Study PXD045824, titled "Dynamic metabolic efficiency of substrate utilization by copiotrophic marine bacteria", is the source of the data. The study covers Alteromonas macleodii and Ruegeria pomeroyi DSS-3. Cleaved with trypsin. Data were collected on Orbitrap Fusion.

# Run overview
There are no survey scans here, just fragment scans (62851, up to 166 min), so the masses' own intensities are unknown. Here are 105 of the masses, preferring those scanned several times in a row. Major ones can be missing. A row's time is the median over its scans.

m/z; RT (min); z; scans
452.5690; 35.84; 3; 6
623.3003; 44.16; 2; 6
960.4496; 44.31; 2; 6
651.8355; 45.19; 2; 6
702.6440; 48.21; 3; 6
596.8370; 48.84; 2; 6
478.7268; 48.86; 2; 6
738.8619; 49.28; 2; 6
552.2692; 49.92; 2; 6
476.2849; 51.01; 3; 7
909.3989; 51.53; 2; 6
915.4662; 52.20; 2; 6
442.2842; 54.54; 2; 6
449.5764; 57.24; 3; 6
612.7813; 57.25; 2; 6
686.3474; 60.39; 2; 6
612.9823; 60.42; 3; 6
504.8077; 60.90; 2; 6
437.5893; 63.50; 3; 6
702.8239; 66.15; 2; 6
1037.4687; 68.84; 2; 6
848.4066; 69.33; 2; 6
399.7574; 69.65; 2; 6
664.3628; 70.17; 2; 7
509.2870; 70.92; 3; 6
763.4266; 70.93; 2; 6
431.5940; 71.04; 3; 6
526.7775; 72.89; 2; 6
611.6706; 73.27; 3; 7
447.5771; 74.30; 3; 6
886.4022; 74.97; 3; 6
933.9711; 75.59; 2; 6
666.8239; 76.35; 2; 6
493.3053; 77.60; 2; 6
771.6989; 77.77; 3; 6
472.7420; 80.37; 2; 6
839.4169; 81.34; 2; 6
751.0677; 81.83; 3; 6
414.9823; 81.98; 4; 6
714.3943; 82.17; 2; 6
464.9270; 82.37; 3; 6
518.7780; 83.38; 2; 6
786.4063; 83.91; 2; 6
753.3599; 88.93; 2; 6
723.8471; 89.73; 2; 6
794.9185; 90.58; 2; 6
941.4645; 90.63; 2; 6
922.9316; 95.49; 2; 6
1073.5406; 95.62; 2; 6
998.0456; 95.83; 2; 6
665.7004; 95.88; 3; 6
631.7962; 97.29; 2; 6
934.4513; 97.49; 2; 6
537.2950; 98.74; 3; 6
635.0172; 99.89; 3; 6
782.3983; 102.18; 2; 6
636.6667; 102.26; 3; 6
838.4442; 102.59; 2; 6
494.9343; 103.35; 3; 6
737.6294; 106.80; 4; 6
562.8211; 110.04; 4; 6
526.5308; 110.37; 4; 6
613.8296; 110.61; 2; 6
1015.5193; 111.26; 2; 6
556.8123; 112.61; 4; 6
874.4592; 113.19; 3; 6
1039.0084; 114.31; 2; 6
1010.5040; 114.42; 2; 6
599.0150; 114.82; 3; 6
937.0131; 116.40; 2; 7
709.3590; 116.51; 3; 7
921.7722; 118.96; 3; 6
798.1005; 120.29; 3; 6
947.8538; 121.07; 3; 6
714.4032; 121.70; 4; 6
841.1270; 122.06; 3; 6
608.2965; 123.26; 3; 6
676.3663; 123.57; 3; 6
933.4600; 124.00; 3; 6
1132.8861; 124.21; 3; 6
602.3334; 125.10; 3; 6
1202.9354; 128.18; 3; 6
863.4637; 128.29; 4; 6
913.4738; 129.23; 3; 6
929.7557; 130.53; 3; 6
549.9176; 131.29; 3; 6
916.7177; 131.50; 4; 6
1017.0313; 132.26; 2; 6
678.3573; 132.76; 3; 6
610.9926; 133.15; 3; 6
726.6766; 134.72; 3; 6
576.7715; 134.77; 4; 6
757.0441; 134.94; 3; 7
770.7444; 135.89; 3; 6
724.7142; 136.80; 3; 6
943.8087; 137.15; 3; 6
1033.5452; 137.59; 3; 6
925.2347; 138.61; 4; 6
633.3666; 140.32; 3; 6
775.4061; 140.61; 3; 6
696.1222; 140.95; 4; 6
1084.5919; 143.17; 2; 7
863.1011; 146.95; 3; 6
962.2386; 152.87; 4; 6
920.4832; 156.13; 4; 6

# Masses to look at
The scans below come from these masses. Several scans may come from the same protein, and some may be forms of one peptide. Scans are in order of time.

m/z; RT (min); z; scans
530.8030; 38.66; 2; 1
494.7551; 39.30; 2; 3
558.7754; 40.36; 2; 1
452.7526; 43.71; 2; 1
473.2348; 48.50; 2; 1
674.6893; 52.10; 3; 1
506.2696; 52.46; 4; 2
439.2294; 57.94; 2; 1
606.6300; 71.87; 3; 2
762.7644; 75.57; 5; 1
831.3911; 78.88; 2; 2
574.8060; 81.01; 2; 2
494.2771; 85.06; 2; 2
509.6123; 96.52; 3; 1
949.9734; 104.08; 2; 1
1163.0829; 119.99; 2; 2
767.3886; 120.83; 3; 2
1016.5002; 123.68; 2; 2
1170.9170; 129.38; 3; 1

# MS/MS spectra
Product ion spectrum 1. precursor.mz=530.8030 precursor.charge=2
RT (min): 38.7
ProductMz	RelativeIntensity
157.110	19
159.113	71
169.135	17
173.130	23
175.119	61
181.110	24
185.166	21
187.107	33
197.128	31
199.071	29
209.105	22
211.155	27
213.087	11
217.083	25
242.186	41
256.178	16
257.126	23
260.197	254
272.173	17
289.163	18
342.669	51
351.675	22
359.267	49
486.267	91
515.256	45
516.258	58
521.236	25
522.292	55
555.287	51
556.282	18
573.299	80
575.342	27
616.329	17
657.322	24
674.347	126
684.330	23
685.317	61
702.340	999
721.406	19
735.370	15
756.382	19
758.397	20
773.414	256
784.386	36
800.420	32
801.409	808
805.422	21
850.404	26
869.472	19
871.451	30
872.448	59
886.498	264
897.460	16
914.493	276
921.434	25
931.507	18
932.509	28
Call: RVTESEVIK
P(correct): 99%
Other possibilities: -
Source protein: prephenate dehydrogenase (SPO3176, Q5LNM7)
Marked peaks: {"260.197": "y2", "359.267": "y3", "575.342": "y5", "805.422": "y7", "256.178": "b2", "486.267": "b4", "573.299": "b5", "702.340": "b6", "351.675": "b6++", "801.409": "b7", "914.493": "b8", "242.186": "y2-H2O", "555.287": "b5-H2O", "684.330": "b6-H2O", "685.317": "b6-NH3", "342.669": "b6-H2O++", "784.386": "b7-NH3", "897.460": "b8-NH3", "674.347": "a6", "773.414": "a7", "886.498": "a8", "522.292": "precursor-NH3++", "199.071": "int ES-H2O", "217.083": "int ES"}

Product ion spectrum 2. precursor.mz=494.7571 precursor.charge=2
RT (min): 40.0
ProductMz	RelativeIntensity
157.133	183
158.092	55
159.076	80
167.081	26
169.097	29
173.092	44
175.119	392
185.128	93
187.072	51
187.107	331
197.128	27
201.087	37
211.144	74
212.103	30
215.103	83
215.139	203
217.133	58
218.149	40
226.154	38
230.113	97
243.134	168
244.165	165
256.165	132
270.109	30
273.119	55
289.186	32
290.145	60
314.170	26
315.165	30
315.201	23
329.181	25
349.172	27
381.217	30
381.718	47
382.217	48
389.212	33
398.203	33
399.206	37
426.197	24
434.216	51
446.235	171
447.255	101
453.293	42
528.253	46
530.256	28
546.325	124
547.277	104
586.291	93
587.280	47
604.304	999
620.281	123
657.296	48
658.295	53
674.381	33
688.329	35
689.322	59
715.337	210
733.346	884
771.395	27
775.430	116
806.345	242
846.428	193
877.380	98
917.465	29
Call: AAIEGTGVDR
P(correct): 99%
Other possibilities: -
Source protein: 4-coumarate:CoA ligase (fadD, Q5LVA1)
Marked peaks: {"175.119": "y1", "290.145": "y2", "389.212": "y3", "446.235": "y4", "547.277": "y5", "604.304": "y6", "733.346": "y7", "846.428": "y8", "917.465": "y9", "256.165": "b3", "158.092": "y1-NH3", "273.119": "y2-NH3", "530.256": "y5-NH3", "586.291": "y6-H2O", "587.280": "y6-NH3", "715.337": "y7-H2O", "157.133": "int AI-CO", "159.076": "int GT", "185.128": "int AI", "187.072": "int EG", "215.139": "int IE-CO", "243.134": "int IE", "314.170": "int AIE", "315.165": "int GTGV"}
Likely co-fragmented peptide: DVTQVSAAAK/2 at m/z 495.27, with b2 215.103, y2 218.149, y3 289.186, y5 447.255, y6 546.325, y7 674.381, y8 775.430

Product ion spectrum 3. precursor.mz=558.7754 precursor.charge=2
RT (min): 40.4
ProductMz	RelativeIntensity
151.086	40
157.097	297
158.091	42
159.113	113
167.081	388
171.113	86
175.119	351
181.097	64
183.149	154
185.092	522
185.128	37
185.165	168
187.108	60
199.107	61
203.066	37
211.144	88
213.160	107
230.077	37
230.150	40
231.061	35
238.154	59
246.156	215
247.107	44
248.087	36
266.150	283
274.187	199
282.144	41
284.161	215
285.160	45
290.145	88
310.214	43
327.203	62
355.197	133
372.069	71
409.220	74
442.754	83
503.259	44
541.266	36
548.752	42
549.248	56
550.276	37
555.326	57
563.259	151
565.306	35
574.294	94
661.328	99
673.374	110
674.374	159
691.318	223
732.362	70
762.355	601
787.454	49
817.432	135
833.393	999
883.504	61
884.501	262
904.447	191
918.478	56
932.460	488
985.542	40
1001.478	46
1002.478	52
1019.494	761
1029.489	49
Call: PSVAAQC[Carbamidomethyl]EVR
P(correct): 99%
Other possibilities: -
Source protein: Phosphoserine phosphatase (serB-2, Q5LN59)
Marked peaks: {"175.119": "y1", "274.187": "y2", "563.259": "y4", "691.318": "y5", "762.355": "y6", "833.393": "y7", "932.460": "y8", "1019.494": "y9", "185.092": "b2", "284.161": "b3", "355.197": "b4", "158.091": "y1-NH3", "1001.478": "y9-H2O", "167.081": "b2-H2O", "266.150": "b3-H2O", "157.097": "a2", "327.203": "a4", "159.113": "int SV-CO", "171.113": "int VA", "187.108": "int SV", "1002.478": "y9-H2O isotope"}

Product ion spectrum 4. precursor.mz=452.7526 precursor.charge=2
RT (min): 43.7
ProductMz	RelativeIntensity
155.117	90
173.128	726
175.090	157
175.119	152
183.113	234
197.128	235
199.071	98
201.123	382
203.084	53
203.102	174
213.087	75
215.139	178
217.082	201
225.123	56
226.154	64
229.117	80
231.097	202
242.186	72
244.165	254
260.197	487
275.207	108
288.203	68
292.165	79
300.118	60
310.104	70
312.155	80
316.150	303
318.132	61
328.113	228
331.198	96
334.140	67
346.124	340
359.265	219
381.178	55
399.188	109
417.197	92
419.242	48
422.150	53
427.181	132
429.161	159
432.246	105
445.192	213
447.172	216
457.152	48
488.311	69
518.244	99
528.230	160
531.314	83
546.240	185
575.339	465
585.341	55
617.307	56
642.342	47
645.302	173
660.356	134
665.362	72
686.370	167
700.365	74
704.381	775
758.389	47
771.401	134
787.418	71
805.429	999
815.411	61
Against scan 1, the neutral mass is about 156.10 Da lighter. Shared peaks include scan 1's y2, y3, y5 and y7. Moved by the same mass: scan 1's b5 to 417.197 (b4 here), b6 to 546.240 (b5 here), b7 to 645.302 (b6 here), b8 to 758.389 (b7 here).
Call: VTESEVIK
P(correct): 99%
Other possibilities: -
Source protein: prephenate dehydrogenase (SPO3176, Q5LNM7)
Marked peaks: {"260.197": "y2", "359.265": "y3", "488.311": "y4", "575.339": "y5", "704.381": "y6", "805.429": "y7", "201.123": "b2", "417.197": "b4", "546.240": "b5", "645.302": "b6", "758.389": "b7", "242.186": "y2-H2O", "686.370": "y6-H2O", "787.418": "y7-H2O", "183.113": "b2-H2O", "312.155": "b3-H2O", "399.188": "b4-H2O", "528.230": "b5-H2O", "173.128": "a2", "518.244": "a5", "199.071": "int ES-H2O", "203.102": "int TE-CO", "213.087": "int TE-H2O", "217.082": "int ES", "229.117": "int EV", "231.097": "int TE", "316.150": "int SEV", "328.113": "int ESE-H2O", "346.124": "int ESE", "445.192": "int ESEV", "447.172": "int TESE"}

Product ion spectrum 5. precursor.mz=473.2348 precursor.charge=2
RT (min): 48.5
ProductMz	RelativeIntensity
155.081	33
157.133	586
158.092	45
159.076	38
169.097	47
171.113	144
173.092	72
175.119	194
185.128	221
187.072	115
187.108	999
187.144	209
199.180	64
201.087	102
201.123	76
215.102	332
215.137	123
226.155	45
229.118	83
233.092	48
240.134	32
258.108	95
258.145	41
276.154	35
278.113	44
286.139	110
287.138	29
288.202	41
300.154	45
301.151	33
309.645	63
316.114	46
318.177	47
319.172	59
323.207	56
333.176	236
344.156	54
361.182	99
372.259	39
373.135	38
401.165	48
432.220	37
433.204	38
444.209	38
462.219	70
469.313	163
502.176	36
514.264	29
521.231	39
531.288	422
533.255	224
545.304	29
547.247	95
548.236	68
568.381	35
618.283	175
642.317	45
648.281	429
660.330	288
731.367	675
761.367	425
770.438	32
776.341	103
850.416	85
Call: DVAEGLGER
P(correct): 99%
Other possibilities: -
Source protein: 4-coumarate:CoA ligase (fadD, Q5LVA1)
Marked peaks: {"175.119": "y1", "361.182": "y3", "531.288": "y5", "660.330": "y6", "731.367": "y7", "215.102": "b2", "286.139": "b3", "158.092": "y1-NH3", "287.138": "y2-NH3", "344.156": "y3-NH3", "514.264": "y5-NH3", "187.108": "a2", "258.145": "a3", "258.108": "int AEG", "300.154": "int VAE"}
Likely co-fragmented peptide: AVYNPTSDVPPKK/3 at m/z 472.59, with b2 171.113, y3 372.259, y4 469.313, y5 568.381, y7 770.438

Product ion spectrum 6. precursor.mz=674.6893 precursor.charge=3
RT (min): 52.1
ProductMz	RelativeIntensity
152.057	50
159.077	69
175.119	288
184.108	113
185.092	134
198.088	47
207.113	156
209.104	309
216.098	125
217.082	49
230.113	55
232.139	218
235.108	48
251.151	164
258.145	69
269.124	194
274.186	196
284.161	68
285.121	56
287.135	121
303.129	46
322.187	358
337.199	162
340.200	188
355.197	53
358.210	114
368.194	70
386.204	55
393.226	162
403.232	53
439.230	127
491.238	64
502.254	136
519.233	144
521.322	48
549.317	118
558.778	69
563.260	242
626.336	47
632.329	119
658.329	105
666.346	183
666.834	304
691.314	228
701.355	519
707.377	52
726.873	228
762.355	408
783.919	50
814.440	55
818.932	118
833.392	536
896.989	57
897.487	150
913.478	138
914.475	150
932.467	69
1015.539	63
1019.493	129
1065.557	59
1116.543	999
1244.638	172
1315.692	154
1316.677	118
Compared with scan 3, this peptide measures about 905.51 Da heavier. Recurring here: that scan's y1, y2, y4, y5, y6, y7, y8 and y9.
Call: AGTGVALHAKPSVAAQC[Carbamidomethyl]EVR
P(correct): 99%
Other possibilities: -
Source protein: Phosphoserine phosphatase (serB-2, Q5LN59)
Marked peaks: {"175.119": "y1", "274.186": "y2", "403.232": "y3", "563.260": "y4", "691.314": "y5", "762.355": "y6", "833.392": "y7", "932.467": "y8", "1019.493": "y9", "1116.543": "y10", "558.778": "y10++", "1244.638": "y11", "1315.692": "y12", "726.873": "y13++", "818.932": "y15++", "896.989": "y17++", "230.113": "b3", "287.135": "b4", "386.204": "b5", "707.377": "b8", "269.124": "b4-H2O", "368.194": "b5-H2O", "439.230": "b6-H2O", "358.210": "a5", "159.077": "int GT", "185.092": "int PS", "198.088": "int GTG-H2O", "209.104": "int HA", "216.098": "int GTG", "251.151": "int LH", "258.145": "int TGV", "284.161": "int PSV", "322.187": "int ALH", "337.199": "int HAK", "355.197": "int PSVA", "393.226": "int ALHA"}

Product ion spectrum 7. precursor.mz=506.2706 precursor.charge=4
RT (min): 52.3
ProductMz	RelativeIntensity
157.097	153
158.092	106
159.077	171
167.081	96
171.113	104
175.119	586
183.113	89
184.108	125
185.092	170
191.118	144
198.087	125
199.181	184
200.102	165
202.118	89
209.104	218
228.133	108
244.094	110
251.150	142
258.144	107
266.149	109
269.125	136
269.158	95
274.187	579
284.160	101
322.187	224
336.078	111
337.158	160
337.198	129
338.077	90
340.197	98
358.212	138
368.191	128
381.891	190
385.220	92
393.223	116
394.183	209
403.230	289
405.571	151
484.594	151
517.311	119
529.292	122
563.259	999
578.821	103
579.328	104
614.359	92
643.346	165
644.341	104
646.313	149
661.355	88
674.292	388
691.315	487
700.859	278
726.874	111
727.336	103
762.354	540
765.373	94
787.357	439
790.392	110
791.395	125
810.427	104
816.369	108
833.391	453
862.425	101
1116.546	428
Same neutral mass as scan 6, in a different charge state and at about the same time. Shared peaks include scan 6's y2, y3, y4, y5, y6, y7, y10 and y13++.
Call: AGTGVALHAKPSVAAQC[Carbamidomethyl]EVR
P(correct): 90%
Other possibilities: -
Source protein: Phosphoserine phosphatase (serB-2, Q5LN59)
Marked peaks: {"175.119": "y1", "274.187": "y2", "403.230": "y3", "202.118": "y3++", "563.259": "y4", "691.315": "y5", "762.354": "y6", "833.391": "y7", "1116.546": "y10", "726.874": "y13++", "810.427": "b17++", "158.092": "y1-NH3", "385.220": "y3-H2O", "674.292": "y5-NH3", "337.158": "y5-H2O++", "816.369": "y7-NH3", "269.125": "b4-H2O", "368.191": "b5-H2O", "157.097": "int GV", "159.077": "int GT", "167.081": "int PS-H2O", "171.113": "int VA", "185.092": "int PS", "200.102": "int AQ", "209.104": "int HA", "228.133": "int GVA", "251.150": "int LH", "258.144": "int TGV", "266.149": "int PSV-H2O", "284.160": "int PSV", "322.187": "int ALH", "337.198": "int HAK", "393.223": "int ALHA"}

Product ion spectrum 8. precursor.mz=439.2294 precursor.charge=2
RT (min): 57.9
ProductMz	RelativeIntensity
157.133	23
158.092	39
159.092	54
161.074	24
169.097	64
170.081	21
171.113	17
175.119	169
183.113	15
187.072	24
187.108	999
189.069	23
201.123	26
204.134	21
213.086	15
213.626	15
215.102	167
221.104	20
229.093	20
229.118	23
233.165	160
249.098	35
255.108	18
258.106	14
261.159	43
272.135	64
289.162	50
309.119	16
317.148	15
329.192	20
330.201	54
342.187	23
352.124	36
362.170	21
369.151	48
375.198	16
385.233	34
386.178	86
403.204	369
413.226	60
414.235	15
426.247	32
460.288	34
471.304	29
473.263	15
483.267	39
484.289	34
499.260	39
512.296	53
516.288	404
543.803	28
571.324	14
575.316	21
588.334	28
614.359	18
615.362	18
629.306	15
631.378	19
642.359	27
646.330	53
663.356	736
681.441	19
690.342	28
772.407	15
Call: DVFLNNR
P(correct): 99%
Other possibilities: -
Source protein: prephenate dehydrogenase (SPO3176, Q5LNM7)
Marked peaks: {"175.119": "y1", "289.162": "y2", "403.204": "y3", "516.288": "y4", "663.356": "y5", "215.102": "b2", "362.170": "b3", "158.092": "y1-NH3", "272.135": "y2-NH3", "386.178": "y3-NH3", "499.260": "y4-NH3", "646.330": "y5-NH3", "187.108": "a2", "229.093": "int NN", "233.165": "int FL-CO", "261.159": "int FL"}
Likely co-fragmented peptide: RGQAVLDDTALR/3 at m/z 438.91, with b3 342.187, b4 413.226, y4 460.288, b5 512.296, y5 575.316, y6 690.342

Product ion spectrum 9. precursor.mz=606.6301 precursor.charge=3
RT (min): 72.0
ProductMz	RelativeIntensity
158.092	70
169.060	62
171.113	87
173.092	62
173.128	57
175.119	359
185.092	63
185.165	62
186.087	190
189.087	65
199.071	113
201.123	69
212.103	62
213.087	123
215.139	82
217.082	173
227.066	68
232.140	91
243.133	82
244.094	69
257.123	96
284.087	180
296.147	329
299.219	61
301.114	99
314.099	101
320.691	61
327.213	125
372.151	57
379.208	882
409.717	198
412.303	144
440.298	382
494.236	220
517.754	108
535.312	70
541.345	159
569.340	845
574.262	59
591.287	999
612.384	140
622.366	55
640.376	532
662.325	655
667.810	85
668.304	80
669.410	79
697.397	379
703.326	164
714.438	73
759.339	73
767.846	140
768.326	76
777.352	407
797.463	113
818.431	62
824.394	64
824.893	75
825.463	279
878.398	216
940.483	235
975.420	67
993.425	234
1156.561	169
Call: RGIIEAGQDTDAPDFGR
P(correct): 99%
Other possibilities: -
Source protein: prephenate dehydrogenase (SPO3176, Q5LNM7)
Marked peaks: {"175.119": "y1", "232.140": "y2", "379.208": "y3", "494.236": "y4", "591.287": "y5", "296.147": "y5++", "662.325": "y6", "777.352": "y7", "878.398": "y8", "993.425": "y9", "327.213": "b3", "440.298": "b4", "569.340": "b5", "640.376": "b6", "320.691": "b6++", "697.397": "b7", "825.463": "b8", "940.483": "b9", "1156.561": "b11", "158.092": "y1-NH3", "574.262": "y5-NH3", "759.339": "y7-H2O", "975.420": "y9-H2O", "622.366": "b6-H2O", "299.219": "a3", "412.303": "a4", "541.345": "a5", "612.384": "a6", "797.463": "a8", "171.113": "int GI", "185.092": "int PD-CO", "186.087": "int GQ", "189.087": "int DT-CO", "199.071": "int DT-H2O", "213.087": "int PD", "215.139": "int IE-CO", "217.082": "int DT", "243.133": "int IE", "244.094": "int QD", "257.123": "int AGQ", "301.114": "int GQD", "372.151": "int AGQD"}

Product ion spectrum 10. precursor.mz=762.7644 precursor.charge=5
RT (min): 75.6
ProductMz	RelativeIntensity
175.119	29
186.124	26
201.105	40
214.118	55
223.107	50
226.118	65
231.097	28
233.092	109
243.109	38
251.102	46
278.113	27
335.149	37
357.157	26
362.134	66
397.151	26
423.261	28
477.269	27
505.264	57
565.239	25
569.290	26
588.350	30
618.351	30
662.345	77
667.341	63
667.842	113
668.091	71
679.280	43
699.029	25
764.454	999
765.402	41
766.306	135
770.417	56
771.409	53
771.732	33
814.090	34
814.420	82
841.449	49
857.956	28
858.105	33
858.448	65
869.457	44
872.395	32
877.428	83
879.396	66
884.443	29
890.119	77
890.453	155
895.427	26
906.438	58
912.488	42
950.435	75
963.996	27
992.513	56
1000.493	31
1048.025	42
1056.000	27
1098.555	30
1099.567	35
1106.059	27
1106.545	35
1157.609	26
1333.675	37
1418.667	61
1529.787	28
Call: VNQGYGMTELSPVSHVSPHGEGKPGASGVAISNTEC[Carbamidomethyl]R
P(correct): 90%
Other possibilities: -
Source protein: 4-coumarate:CoA ligase (fadD, Q5LVA1)
Marked peaks: {"175.119": "y1", "335.149": "y2", "565.239": "y4", "679.280": "y5", "766.306": "y6", "879.396": "y7", "950.435": "y8", "1418.667": "y14", "895.427": "y18++", "1056.000": "y21++", "877.428": "y26+++", "906.438": "y27+++", "214.118": "b2", "186.124": "a2"}
Likely co-fragmented peptide: YSEPMGATVQGPDGKPVPVHMGSHGIGVSR/4 at m/z 762.62, with b2 251.102, y6 588.350, y9 869.457, y10 1000.493, y13 1333.675

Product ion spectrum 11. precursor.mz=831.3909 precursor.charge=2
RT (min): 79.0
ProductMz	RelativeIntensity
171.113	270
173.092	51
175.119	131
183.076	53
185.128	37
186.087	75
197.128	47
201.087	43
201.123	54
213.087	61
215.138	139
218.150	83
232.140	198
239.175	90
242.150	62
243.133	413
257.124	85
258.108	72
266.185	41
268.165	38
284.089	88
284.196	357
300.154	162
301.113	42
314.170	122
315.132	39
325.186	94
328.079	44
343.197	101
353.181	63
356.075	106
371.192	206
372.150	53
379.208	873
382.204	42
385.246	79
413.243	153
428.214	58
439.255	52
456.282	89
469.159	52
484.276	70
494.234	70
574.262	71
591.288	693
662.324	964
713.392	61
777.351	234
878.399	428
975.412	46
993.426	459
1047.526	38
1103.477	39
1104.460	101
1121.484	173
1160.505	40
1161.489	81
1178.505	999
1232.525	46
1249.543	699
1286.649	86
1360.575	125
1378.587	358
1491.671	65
Relative to scan 9, the neutral mass is about 156.10 Da lighter. The peaks in common include scan 9's y2, y3, y4, y5, y6, y7, y8 and y9. Moved by the same mass: that scan's b3 to 171.113 (b2 here), b4 to 284.196 (b3 here), b5 to 413.243 (b4 here), b6 to 484.276 (b5 here).
Call: GIIEAGQDTDAPDFGR
P(correct): 99%
Other possibilities: -
Source protein: prephenate dehydrogenase (SPO3176, Q5LNM7)
Marked peaks: {"175.119": "y1", "232.140": "y2", "379.208": "y3", "494.234": "y4", "591.288": "y5", "662.324": "y6", "777.351": "y7", "878.399": "y8", "993.426": "y9", "1121.484": "y10", "1178.505": "y11", "1249.543": "y12", "1378.587": "y13", "1491.671": "y14", "171.113": "b2", "284.196": "b3", "413.243": "b4", "484.276": "b5", "574.262": "y5-NH3", "975.412": "y9-H2O", "1103.477": "y10-H2O", "1104.460": "y10-NH3", "1160.505": "y11-H2O", "1161.489": "y11-NH3", "1232.525": "y12-NH3", "1360.575": "y13-H2O", "266.185": "b3-H2O", "385.246": "a4", "456.282": "a5", "173.092": "int EA-CO", "183.076": "int EA-H2O", "186.087": "int GQ", "201.087": "int EA", "213.087": "int PD", "215.138": "int IE-CO", "243.133": "int IE", "257.124": "int AGQ", "258.108": "int EAG", "301.113": "int GQD", "314.170": "int IEA", "371.192": "int IEAG", "372.150": "int AGQD"}

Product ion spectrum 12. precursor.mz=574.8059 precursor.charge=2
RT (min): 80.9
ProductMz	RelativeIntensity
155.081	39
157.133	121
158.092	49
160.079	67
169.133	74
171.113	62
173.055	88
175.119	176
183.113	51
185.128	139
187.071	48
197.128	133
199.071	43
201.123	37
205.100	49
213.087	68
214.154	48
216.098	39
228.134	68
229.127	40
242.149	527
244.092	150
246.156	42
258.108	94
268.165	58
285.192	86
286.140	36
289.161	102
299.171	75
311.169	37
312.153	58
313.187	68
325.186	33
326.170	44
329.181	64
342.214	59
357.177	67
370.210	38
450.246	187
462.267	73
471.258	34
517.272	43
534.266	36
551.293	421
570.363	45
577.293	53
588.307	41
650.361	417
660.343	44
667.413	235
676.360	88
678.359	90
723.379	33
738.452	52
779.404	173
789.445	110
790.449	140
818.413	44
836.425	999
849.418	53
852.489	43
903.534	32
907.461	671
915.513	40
Call: AGLAGEVTGFAR
P(correct): 99%
Other possibilities: -
Source protein: prephenate dehydrogenase (SPO3176, Q5LNM7)
Marked peaks: {"175.119": "y1", "246.156": "y2", "450.246": "y4", "551.293": "y5", "650.361": "y6", "779.404": "y7", "836.425": "y8", "907.461": "y9", "242.149": "b3", "313.187": "b4", "370.210": "b5", "158.092": "y1-NH3", "229.127": "y2-NH3", "534.266": "y5-NH3", "818.413": "y8-H2O", "214.154": "a3", "285.192": "a4", "342.214": "a5", "157.133": "int LA-CO", "171.113": "int GL", "183.113": "int VT-H2O", "185.128": "int LA", "187.071": "int GE", "201.123": "int VT", "258.108": "int AGE", "286.140": "int GEV", "299.171": "int GLAG", "357.177": "int AGEV"}

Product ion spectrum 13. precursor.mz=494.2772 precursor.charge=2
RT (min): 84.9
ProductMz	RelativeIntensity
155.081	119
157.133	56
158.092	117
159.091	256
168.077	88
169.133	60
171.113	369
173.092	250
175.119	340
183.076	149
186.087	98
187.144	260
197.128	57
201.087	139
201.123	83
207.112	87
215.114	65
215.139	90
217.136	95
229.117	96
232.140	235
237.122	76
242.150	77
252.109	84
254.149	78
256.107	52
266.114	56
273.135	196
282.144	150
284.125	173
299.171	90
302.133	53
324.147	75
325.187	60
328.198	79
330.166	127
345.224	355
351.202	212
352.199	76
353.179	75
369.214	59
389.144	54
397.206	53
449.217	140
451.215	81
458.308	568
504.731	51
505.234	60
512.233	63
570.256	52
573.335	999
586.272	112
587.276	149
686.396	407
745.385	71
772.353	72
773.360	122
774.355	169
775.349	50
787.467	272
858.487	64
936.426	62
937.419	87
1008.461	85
Call: EATLDILGR
P(correct): 99%
Other possibilities: -
Source protein: prephenate dehydrogenase (SPO3176, Q5LNM7)
Marked peaks: {"175.119": "y1", "232.140": "y2", "345.224": "y3", "458.308": "y4", "573.335": "y5", "787.467": "y7", "201.087": "b2", "302.133": "b3", "158.092": "y1-NH3", "215.114": "y2-NH3", "328.198": "y3-NH3", "183.076": "b2-H2O", "284.125": "b3-H2O", "397.206": "b4-H2O", "512.233": "b5-H2O", "173.092": "a2", "171.113": "int LG", "187.144": "int TL-CO", "197.128": "int TL-H2O", "201.123": "int LD-CO", "215.139": "int TL", "229.117": "int LD", "330.166": "int TLD"}

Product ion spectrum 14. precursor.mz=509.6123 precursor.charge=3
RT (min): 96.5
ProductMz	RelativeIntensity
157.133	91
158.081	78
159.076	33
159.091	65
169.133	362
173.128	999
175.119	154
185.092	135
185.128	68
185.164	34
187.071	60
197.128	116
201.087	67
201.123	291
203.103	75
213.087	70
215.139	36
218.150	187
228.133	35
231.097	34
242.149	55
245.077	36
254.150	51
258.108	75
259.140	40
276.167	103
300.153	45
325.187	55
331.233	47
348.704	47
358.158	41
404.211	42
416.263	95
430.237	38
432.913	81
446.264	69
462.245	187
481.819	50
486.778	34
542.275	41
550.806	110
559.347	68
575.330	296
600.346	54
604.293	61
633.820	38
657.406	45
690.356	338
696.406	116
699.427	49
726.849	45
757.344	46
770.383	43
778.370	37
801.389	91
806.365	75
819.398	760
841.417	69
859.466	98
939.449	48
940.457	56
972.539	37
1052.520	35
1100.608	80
Call: ETPVGALYHIDALK
P(correct): 90%
Other possibilities: -
Source protein: Voltage-gated chloride channel family protein (SPO1208, Q5LU50)
Marked peaks: {"331.233": "y3", "446.264": "y4", "559.347": "y5", "696.406": "y6", "348.704": "y6++", "859.466": "y7", "430.237": "y7++", "972.539": "y8", "486.778": "y8++", "1100.608": "y10", "550.806": "y10++", "600.346": "y11++", "432.913": "y12+++", "231.097": "b2", "213.087": "b2-H2O", "203.103": "a2", "300.153": "a3"}

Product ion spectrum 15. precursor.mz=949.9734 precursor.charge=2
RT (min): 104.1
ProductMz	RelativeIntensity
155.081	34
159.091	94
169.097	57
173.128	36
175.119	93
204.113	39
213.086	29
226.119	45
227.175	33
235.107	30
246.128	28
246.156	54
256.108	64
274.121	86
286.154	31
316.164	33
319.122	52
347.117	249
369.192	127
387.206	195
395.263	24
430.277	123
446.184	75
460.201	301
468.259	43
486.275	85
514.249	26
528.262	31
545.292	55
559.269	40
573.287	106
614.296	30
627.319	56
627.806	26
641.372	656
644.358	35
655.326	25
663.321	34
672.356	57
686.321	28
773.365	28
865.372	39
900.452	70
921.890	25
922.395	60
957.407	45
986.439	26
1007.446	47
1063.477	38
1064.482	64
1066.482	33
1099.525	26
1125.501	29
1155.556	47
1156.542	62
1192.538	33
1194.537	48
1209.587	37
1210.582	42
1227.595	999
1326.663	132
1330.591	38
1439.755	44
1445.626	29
Call: WC[Carbamidomethyl]LLVPTEGSDPQAVAR
P(correct): 99%
Other possibilities: -
Source protein: prephenate dehydrogenase (SPO3176, Q5LNM7)
Marked peaks: {"175.119": "y1", "246.156": "y2", "641.372": "y6", "900.452": "y9", "1227.595": "y12", "614.296": "y12++", "1326.663": "y13", "1439.755": "y14", "347.117": "b2", "460.201": "b3", "573.287": "b4", "672.356": "b5", "1209.587": "y12-H2O", "655.326": "y13-NH3++", "319.122": "a2", "545.292": "a4", "644.358": "a5", "213.086": "int DP", "226.119": "int PQ", "227.175": "int LL", "246.128": "int C[Carbamidomethyl]L-CO", "274.121": "int C[Carbamidomethyl]L", "387.206": "int C[Carbamidomethyl]LL", "486.275": "int C[Carbamidomethyl]LLV", "159.091": "immonium W", "1210.582": "y12-H2O isotope"}

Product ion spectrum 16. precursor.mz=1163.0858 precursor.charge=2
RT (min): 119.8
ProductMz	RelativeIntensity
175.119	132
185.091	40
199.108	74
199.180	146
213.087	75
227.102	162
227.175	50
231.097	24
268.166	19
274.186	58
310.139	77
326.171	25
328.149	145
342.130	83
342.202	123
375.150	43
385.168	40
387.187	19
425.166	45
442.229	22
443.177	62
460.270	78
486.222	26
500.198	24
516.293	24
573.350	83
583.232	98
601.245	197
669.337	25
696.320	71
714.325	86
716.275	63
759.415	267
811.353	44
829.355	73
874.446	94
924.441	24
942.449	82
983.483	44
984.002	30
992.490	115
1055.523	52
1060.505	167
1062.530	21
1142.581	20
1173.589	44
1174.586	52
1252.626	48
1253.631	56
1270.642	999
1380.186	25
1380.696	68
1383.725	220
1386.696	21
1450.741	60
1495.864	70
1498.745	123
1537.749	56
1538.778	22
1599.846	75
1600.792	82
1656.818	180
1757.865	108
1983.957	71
Call: IIDPETGTDLPLGEDGELWVR
P(correct): 99%
Other possibilities: -
Source protein: 4-coumarate:CoA ligase (fadD, Q5LVA1)
Marked peaks: {"175.119": "y1", "274.186": "y2", "460.270": "y3", "573.350": "y4", "759.415": "y6", "874.446": "y7", "1060.505": "y9", "1173.589": "y10", "1270.642": "y11", "1383.725": "y12", "1498.745": "y13", "1656.818": "y15", "1757.865": "y16", "1983.957": "y18", "992.490": "y18++", "227.175": "b2", "342.202": "b3", "942.449": "b9", "1055.523": "b10", "1252.626": "y11-H2O", "983.483": "y18-H2O++", "199.180": "a2", "185.091": "int DP-CO", "199.108": "int PE-CO", "213.087": "int DP", "227.102": "int PE", "231.097": "int ET", "268.166": "int PLG", "310.139": "int PET-H2O", "326.171": "int IDP", "328.149": "int PET", "342.130": "int DPE", "375.150": "int TGTD", "387.187": "int GTDL", "443.177": "int DPET", "486.222": "int PETGT", "601.245": "int PETGTD", "1174.586": "y10 isotope", "1253.631": "y11-H2O isotope"}

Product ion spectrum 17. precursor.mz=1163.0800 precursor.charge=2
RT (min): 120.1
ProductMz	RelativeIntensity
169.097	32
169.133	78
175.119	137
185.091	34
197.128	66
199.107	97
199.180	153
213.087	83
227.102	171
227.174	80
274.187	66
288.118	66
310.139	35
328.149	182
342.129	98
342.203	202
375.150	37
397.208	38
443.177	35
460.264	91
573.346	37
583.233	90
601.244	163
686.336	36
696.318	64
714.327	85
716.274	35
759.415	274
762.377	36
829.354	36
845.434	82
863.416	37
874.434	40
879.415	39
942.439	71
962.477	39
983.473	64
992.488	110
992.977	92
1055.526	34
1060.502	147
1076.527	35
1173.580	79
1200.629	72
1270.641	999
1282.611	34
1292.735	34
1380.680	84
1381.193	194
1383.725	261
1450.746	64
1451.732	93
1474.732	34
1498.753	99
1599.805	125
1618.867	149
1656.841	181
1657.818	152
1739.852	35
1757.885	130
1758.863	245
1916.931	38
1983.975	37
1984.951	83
Same precursor as scan 16 and at about the same time. Shared peaks include scan 16's y10, y11, y12, y13, y15, y16, y18 and y18++.
Call: IIDPETGTDLPLGEDGELWVR
P(correct): 99%
Other possibilities: -
Source protein: 4-coumarate:CoA ligase (fadD, Q5LVA1)
Marked peaks: {"175.119": "y1", "274.187": "y2", "460.264": "y3", "573.346": "y4", "759.415": "y6", "874.434": "y7", "1060.502": "y9", "1173.580": "y10", "1270.641": "y11", "1383.725": "y12", "1498.753": "y13", "1599.805": "y14", "1656.841": "y15", "1757.885": "y16", "1983.975": "y18", "992.488": "y18++", "227.174": "b2", "342.203": "b3", "942.439": "b9", "1055.526": "b10", "1451.732": "b14", "1739.852": "y16-H2O", "983.473": "y18-H2O++", "199.180": "a2", "185.091": "int DP-CO", "199.107": "int PE-CO", "213.087": "int DP", "227.102": "int PE", "288.118": "int ETG", "310.139": "int PET-H2O", "328.149": "int PET", "342.129": "int DPE", "375.150": "int TGTD", "397.208": "int PLGE", "443.177": "int DPET", "601.244": "int PETGTD"}

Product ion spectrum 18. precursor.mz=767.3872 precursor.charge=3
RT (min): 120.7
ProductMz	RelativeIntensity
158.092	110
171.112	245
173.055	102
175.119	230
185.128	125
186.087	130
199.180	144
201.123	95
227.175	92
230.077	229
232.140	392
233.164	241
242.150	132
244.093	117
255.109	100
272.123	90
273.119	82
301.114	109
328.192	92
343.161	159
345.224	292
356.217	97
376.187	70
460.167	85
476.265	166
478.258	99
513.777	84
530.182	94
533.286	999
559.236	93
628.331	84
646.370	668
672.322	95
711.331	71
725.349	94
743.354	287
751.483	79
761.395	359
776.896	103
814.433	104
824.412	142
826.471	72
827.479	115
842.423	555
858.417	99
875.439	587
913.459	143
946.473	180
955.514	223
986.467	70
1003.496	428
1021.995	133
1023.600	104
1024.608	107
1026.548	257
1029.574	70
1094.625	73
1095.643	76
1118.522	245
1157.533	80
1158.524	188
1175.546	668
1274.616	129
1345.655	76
Call: LGLSEQDVIAVGDGANDLGMLGR
P(correct): 99%
Other possibilities: -
Source protein: Phosphoserine phosphatase (serB-2, Q5LN59)
Marked peaks: {"175.119": "y1", "232.140": "y2", "345.224": "y3", "476.265": "y4", "533.286": "y5", "646.370": "y6", "761.395": "y7", "875.439": "y8", "946.473": "y9", "1003.496": "y10", "1118.522": "y11", "1175.546": "y12", "1274.616": "y13", "1345.655": "y14", "171.112": "b2", "628.331": "b6", "743.354": "b7", "842.423": "b8", "955.514": "b9", "1026.548": "b10", "158.092": "y1-NH3", "858.417": "y8-NH3", "986.467": "y10-NH3", "1157.533": "y12-H2O", "1158.524": "y12-NH3", "725.349": "b7-H2O", "824.412": "b8-H2O", "814.433": "a8", "173.055": "int GD", "185.128": "int IA", "186.087": "int AN", "201.123": "int LS", "230.077": "int ND", "244.093": "int QD", "272.123": "int VGD", "301.114": "int AND", "343.161": "int QDV", "460.167": "int SEQD"}

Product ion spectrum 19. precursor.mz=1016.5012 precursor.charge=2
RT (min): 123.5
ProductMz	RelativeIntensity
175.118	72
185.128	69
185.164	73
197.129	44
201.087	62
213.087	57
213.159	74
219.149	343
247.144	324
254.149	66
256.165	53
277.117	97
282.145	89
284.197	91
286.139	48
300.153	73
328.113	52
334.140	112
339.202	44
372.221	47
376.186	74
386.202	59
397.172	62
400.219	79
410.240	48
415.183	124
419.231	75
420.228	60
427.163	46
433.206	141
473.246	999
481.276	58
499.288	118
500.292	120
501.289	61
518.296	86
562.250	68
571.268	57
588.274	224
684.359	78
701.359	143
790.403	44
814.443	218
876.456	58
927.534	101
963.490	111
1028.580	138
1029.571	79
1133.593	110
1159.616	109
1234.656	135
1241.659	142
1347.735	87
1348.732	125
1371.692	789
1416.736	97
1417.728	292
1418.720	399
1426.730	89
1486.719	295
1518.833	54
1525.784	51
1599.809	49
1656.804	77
Call: VFEGIDPDMTILIDGPSGR
P(correct): 99%
Other possibilities: -
Source protein: 4-coumarate:CoA ligase (fadD, Q5LVA1)
Marked peaks: {"175.118": "y1", "473.246": "y5", "588.274": "y6", "701.359": "y7", "814.443": "y8", "927.534": "y9", "1028.580": "y10", "1159.616": "y11", "1371.692": "y13", "1486.719": "y14", "1599.809": "y15", "1656.804": "y16", "247.144": "b2", "376.186": "b3", "433.206": "b4", "1426.730": "b13-H2O", "219.149": "a2", "213.087": "int DP", "277.117": "int FE", "282.145": "int EGI-H2O", "286.139": "int GID", "300.153": "int EGI", "328.113": "int DPD", "334.140": "int FEG", "415.183": "int EGID"}

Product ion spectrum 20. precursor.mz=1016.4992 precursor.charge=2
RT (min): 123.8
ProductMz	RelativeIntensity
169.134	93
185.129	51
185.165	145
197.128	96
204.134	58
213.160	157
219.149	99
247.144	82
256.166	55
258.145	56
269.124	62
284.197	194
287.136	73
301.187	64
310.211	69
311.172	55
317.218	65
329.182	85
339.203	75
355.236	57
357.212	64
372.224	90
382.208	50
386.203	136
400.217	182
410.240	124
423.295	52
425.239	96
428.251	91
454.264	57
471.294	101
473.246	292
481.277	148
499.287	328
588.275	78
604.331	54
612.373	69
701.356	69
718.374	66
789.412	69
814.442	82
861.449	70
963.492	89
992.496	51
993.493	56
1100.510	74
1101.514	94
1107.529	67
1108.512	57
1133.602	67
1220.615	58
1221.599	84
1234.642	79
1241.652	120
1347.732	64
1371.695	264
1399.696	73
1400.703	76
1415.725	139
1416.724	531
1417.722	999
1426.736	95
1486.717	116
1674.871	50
The same precursor as scan 19 and at about the same time. The peaks in common include scan 19's b2, y5, y6, y7, y8, y13 and y14.
Call: VFEGIDPDMTILIDGPSGR
P(correct): 90%
Other possibilities: -
Source protein: 4-coumarate:CoA ligase (fadD, Q5LVA1)
Marked peaks: {"473.246": "y5", "588.275": "y6", "701.356": "y7", "814.442": "y8", "1371.695": "y13", "1486.717": "y14", "247.144": "b2", "1426.736": "b13-H2O", "219.149": "a2"}

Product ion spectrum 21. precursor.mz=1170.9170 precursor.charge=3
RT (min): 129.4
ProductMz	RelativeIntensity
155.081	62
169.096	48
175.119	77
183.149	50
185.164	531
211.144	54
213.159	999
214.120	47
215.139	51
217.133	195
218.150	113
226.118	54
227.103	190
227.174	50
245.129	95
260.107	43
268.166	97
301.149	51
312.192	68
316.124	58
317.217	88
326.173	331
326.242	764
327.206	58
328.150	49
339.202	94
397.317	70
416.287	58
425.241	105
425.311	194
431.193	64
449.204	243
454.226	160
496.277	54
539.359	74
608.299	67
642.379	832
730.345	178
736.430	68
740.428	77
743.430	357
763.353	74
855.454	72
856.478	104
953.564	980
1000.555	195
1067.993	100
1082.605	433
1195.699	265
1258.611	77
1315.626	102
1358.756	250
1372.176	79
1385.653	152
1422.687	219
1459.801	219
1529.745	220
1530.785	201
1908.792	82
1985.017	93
Call: unknown

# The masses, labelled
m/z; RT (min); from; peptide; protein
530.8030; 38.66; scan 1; RVTESEVIK; prephenate dehydrogenase (Q5LNM7)
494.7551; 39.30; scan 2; AAIEGTGVDR; fadD
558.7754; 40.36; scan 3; PSVAAQC[Carbamidomethyl]EVR; serB-2
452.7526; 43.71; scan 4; VTESEVIK; prephenate dehydrogenase (Q5LNM7)
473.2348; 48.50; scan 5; DVAEGLGER; fadD
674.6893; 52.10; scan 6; AGTGVALHAKPSVAAQC[Carbamidomethyl]EVR; serB-2
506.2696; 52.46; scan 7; AGTGVALHAKPSVAAQC[Carbamidomethyl]EVR; serB-2
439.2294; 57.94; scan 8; DVFLNNR; prephenate dehydrogenase (Q5LNM7)
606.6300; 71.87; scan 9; RGIIEAGQDTDAPDFGR; prephenate dehydrogenase (Q5LNM7)
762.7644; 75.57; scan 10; VNQGYGMTELSPVSHVSPHGEGKPGASGVAISNTEC[Carbamidomethyl]R; fadD
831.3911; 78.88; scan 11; GIIEAGQDTDAPDFGR; prephenate dehydrogenase (Q5LNM7)
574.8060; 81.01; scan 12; AGLAGEVTGFAR; prephenate dehydrogenase (Q5LNM7)
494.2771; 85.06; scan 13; EATLDILGR; prephenate dehydrogenase (Q5LNM7)
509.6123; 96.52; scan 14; ETPVGALYHIDALK; Voltage-gated chloride channel family protein (Q5LU50)
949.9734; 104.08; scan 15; WC[Carbamidomethyl]LLVPTEGSDPQAVAR; prephenate dehydrogenase (Q5LNM7)
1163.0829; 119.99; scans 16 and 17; IIDPETGTDLPLGEDGELWVR; fadD
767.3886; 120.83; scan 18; LGLSEQDVIAVGDGANDLGMLGR; serB-2
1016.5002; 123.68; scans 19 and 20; VFEGIDPDMTILIDGPSGR; fadD
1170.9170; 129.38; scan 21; not assigned; -

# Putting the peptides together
- Scans 1, 4, 8, 9, 11, 12, 13 and 15: 8 peptides of prephenate dehydrogenase (SPO3176, Q5LNM7). These scans cover residues 27-38, 145-161, 208-216, 238-253 and 285-301 of its 307 residues.
- Scans 2, 5, 10, 16, 17, 19 and 20: 5 peptides of 4-coumarate:CoA ligase (fadD, Q5LVA1). These scans cover residues 37-55, 144-153, 315-323 and 328-385 of its 535 residues.
- Scans 3, 6, 7 and 18: 3 peptides of Phosphoserine phosphatase (serB-2, Q5LN59). These scans cover residues 237-279 of its 302 residues.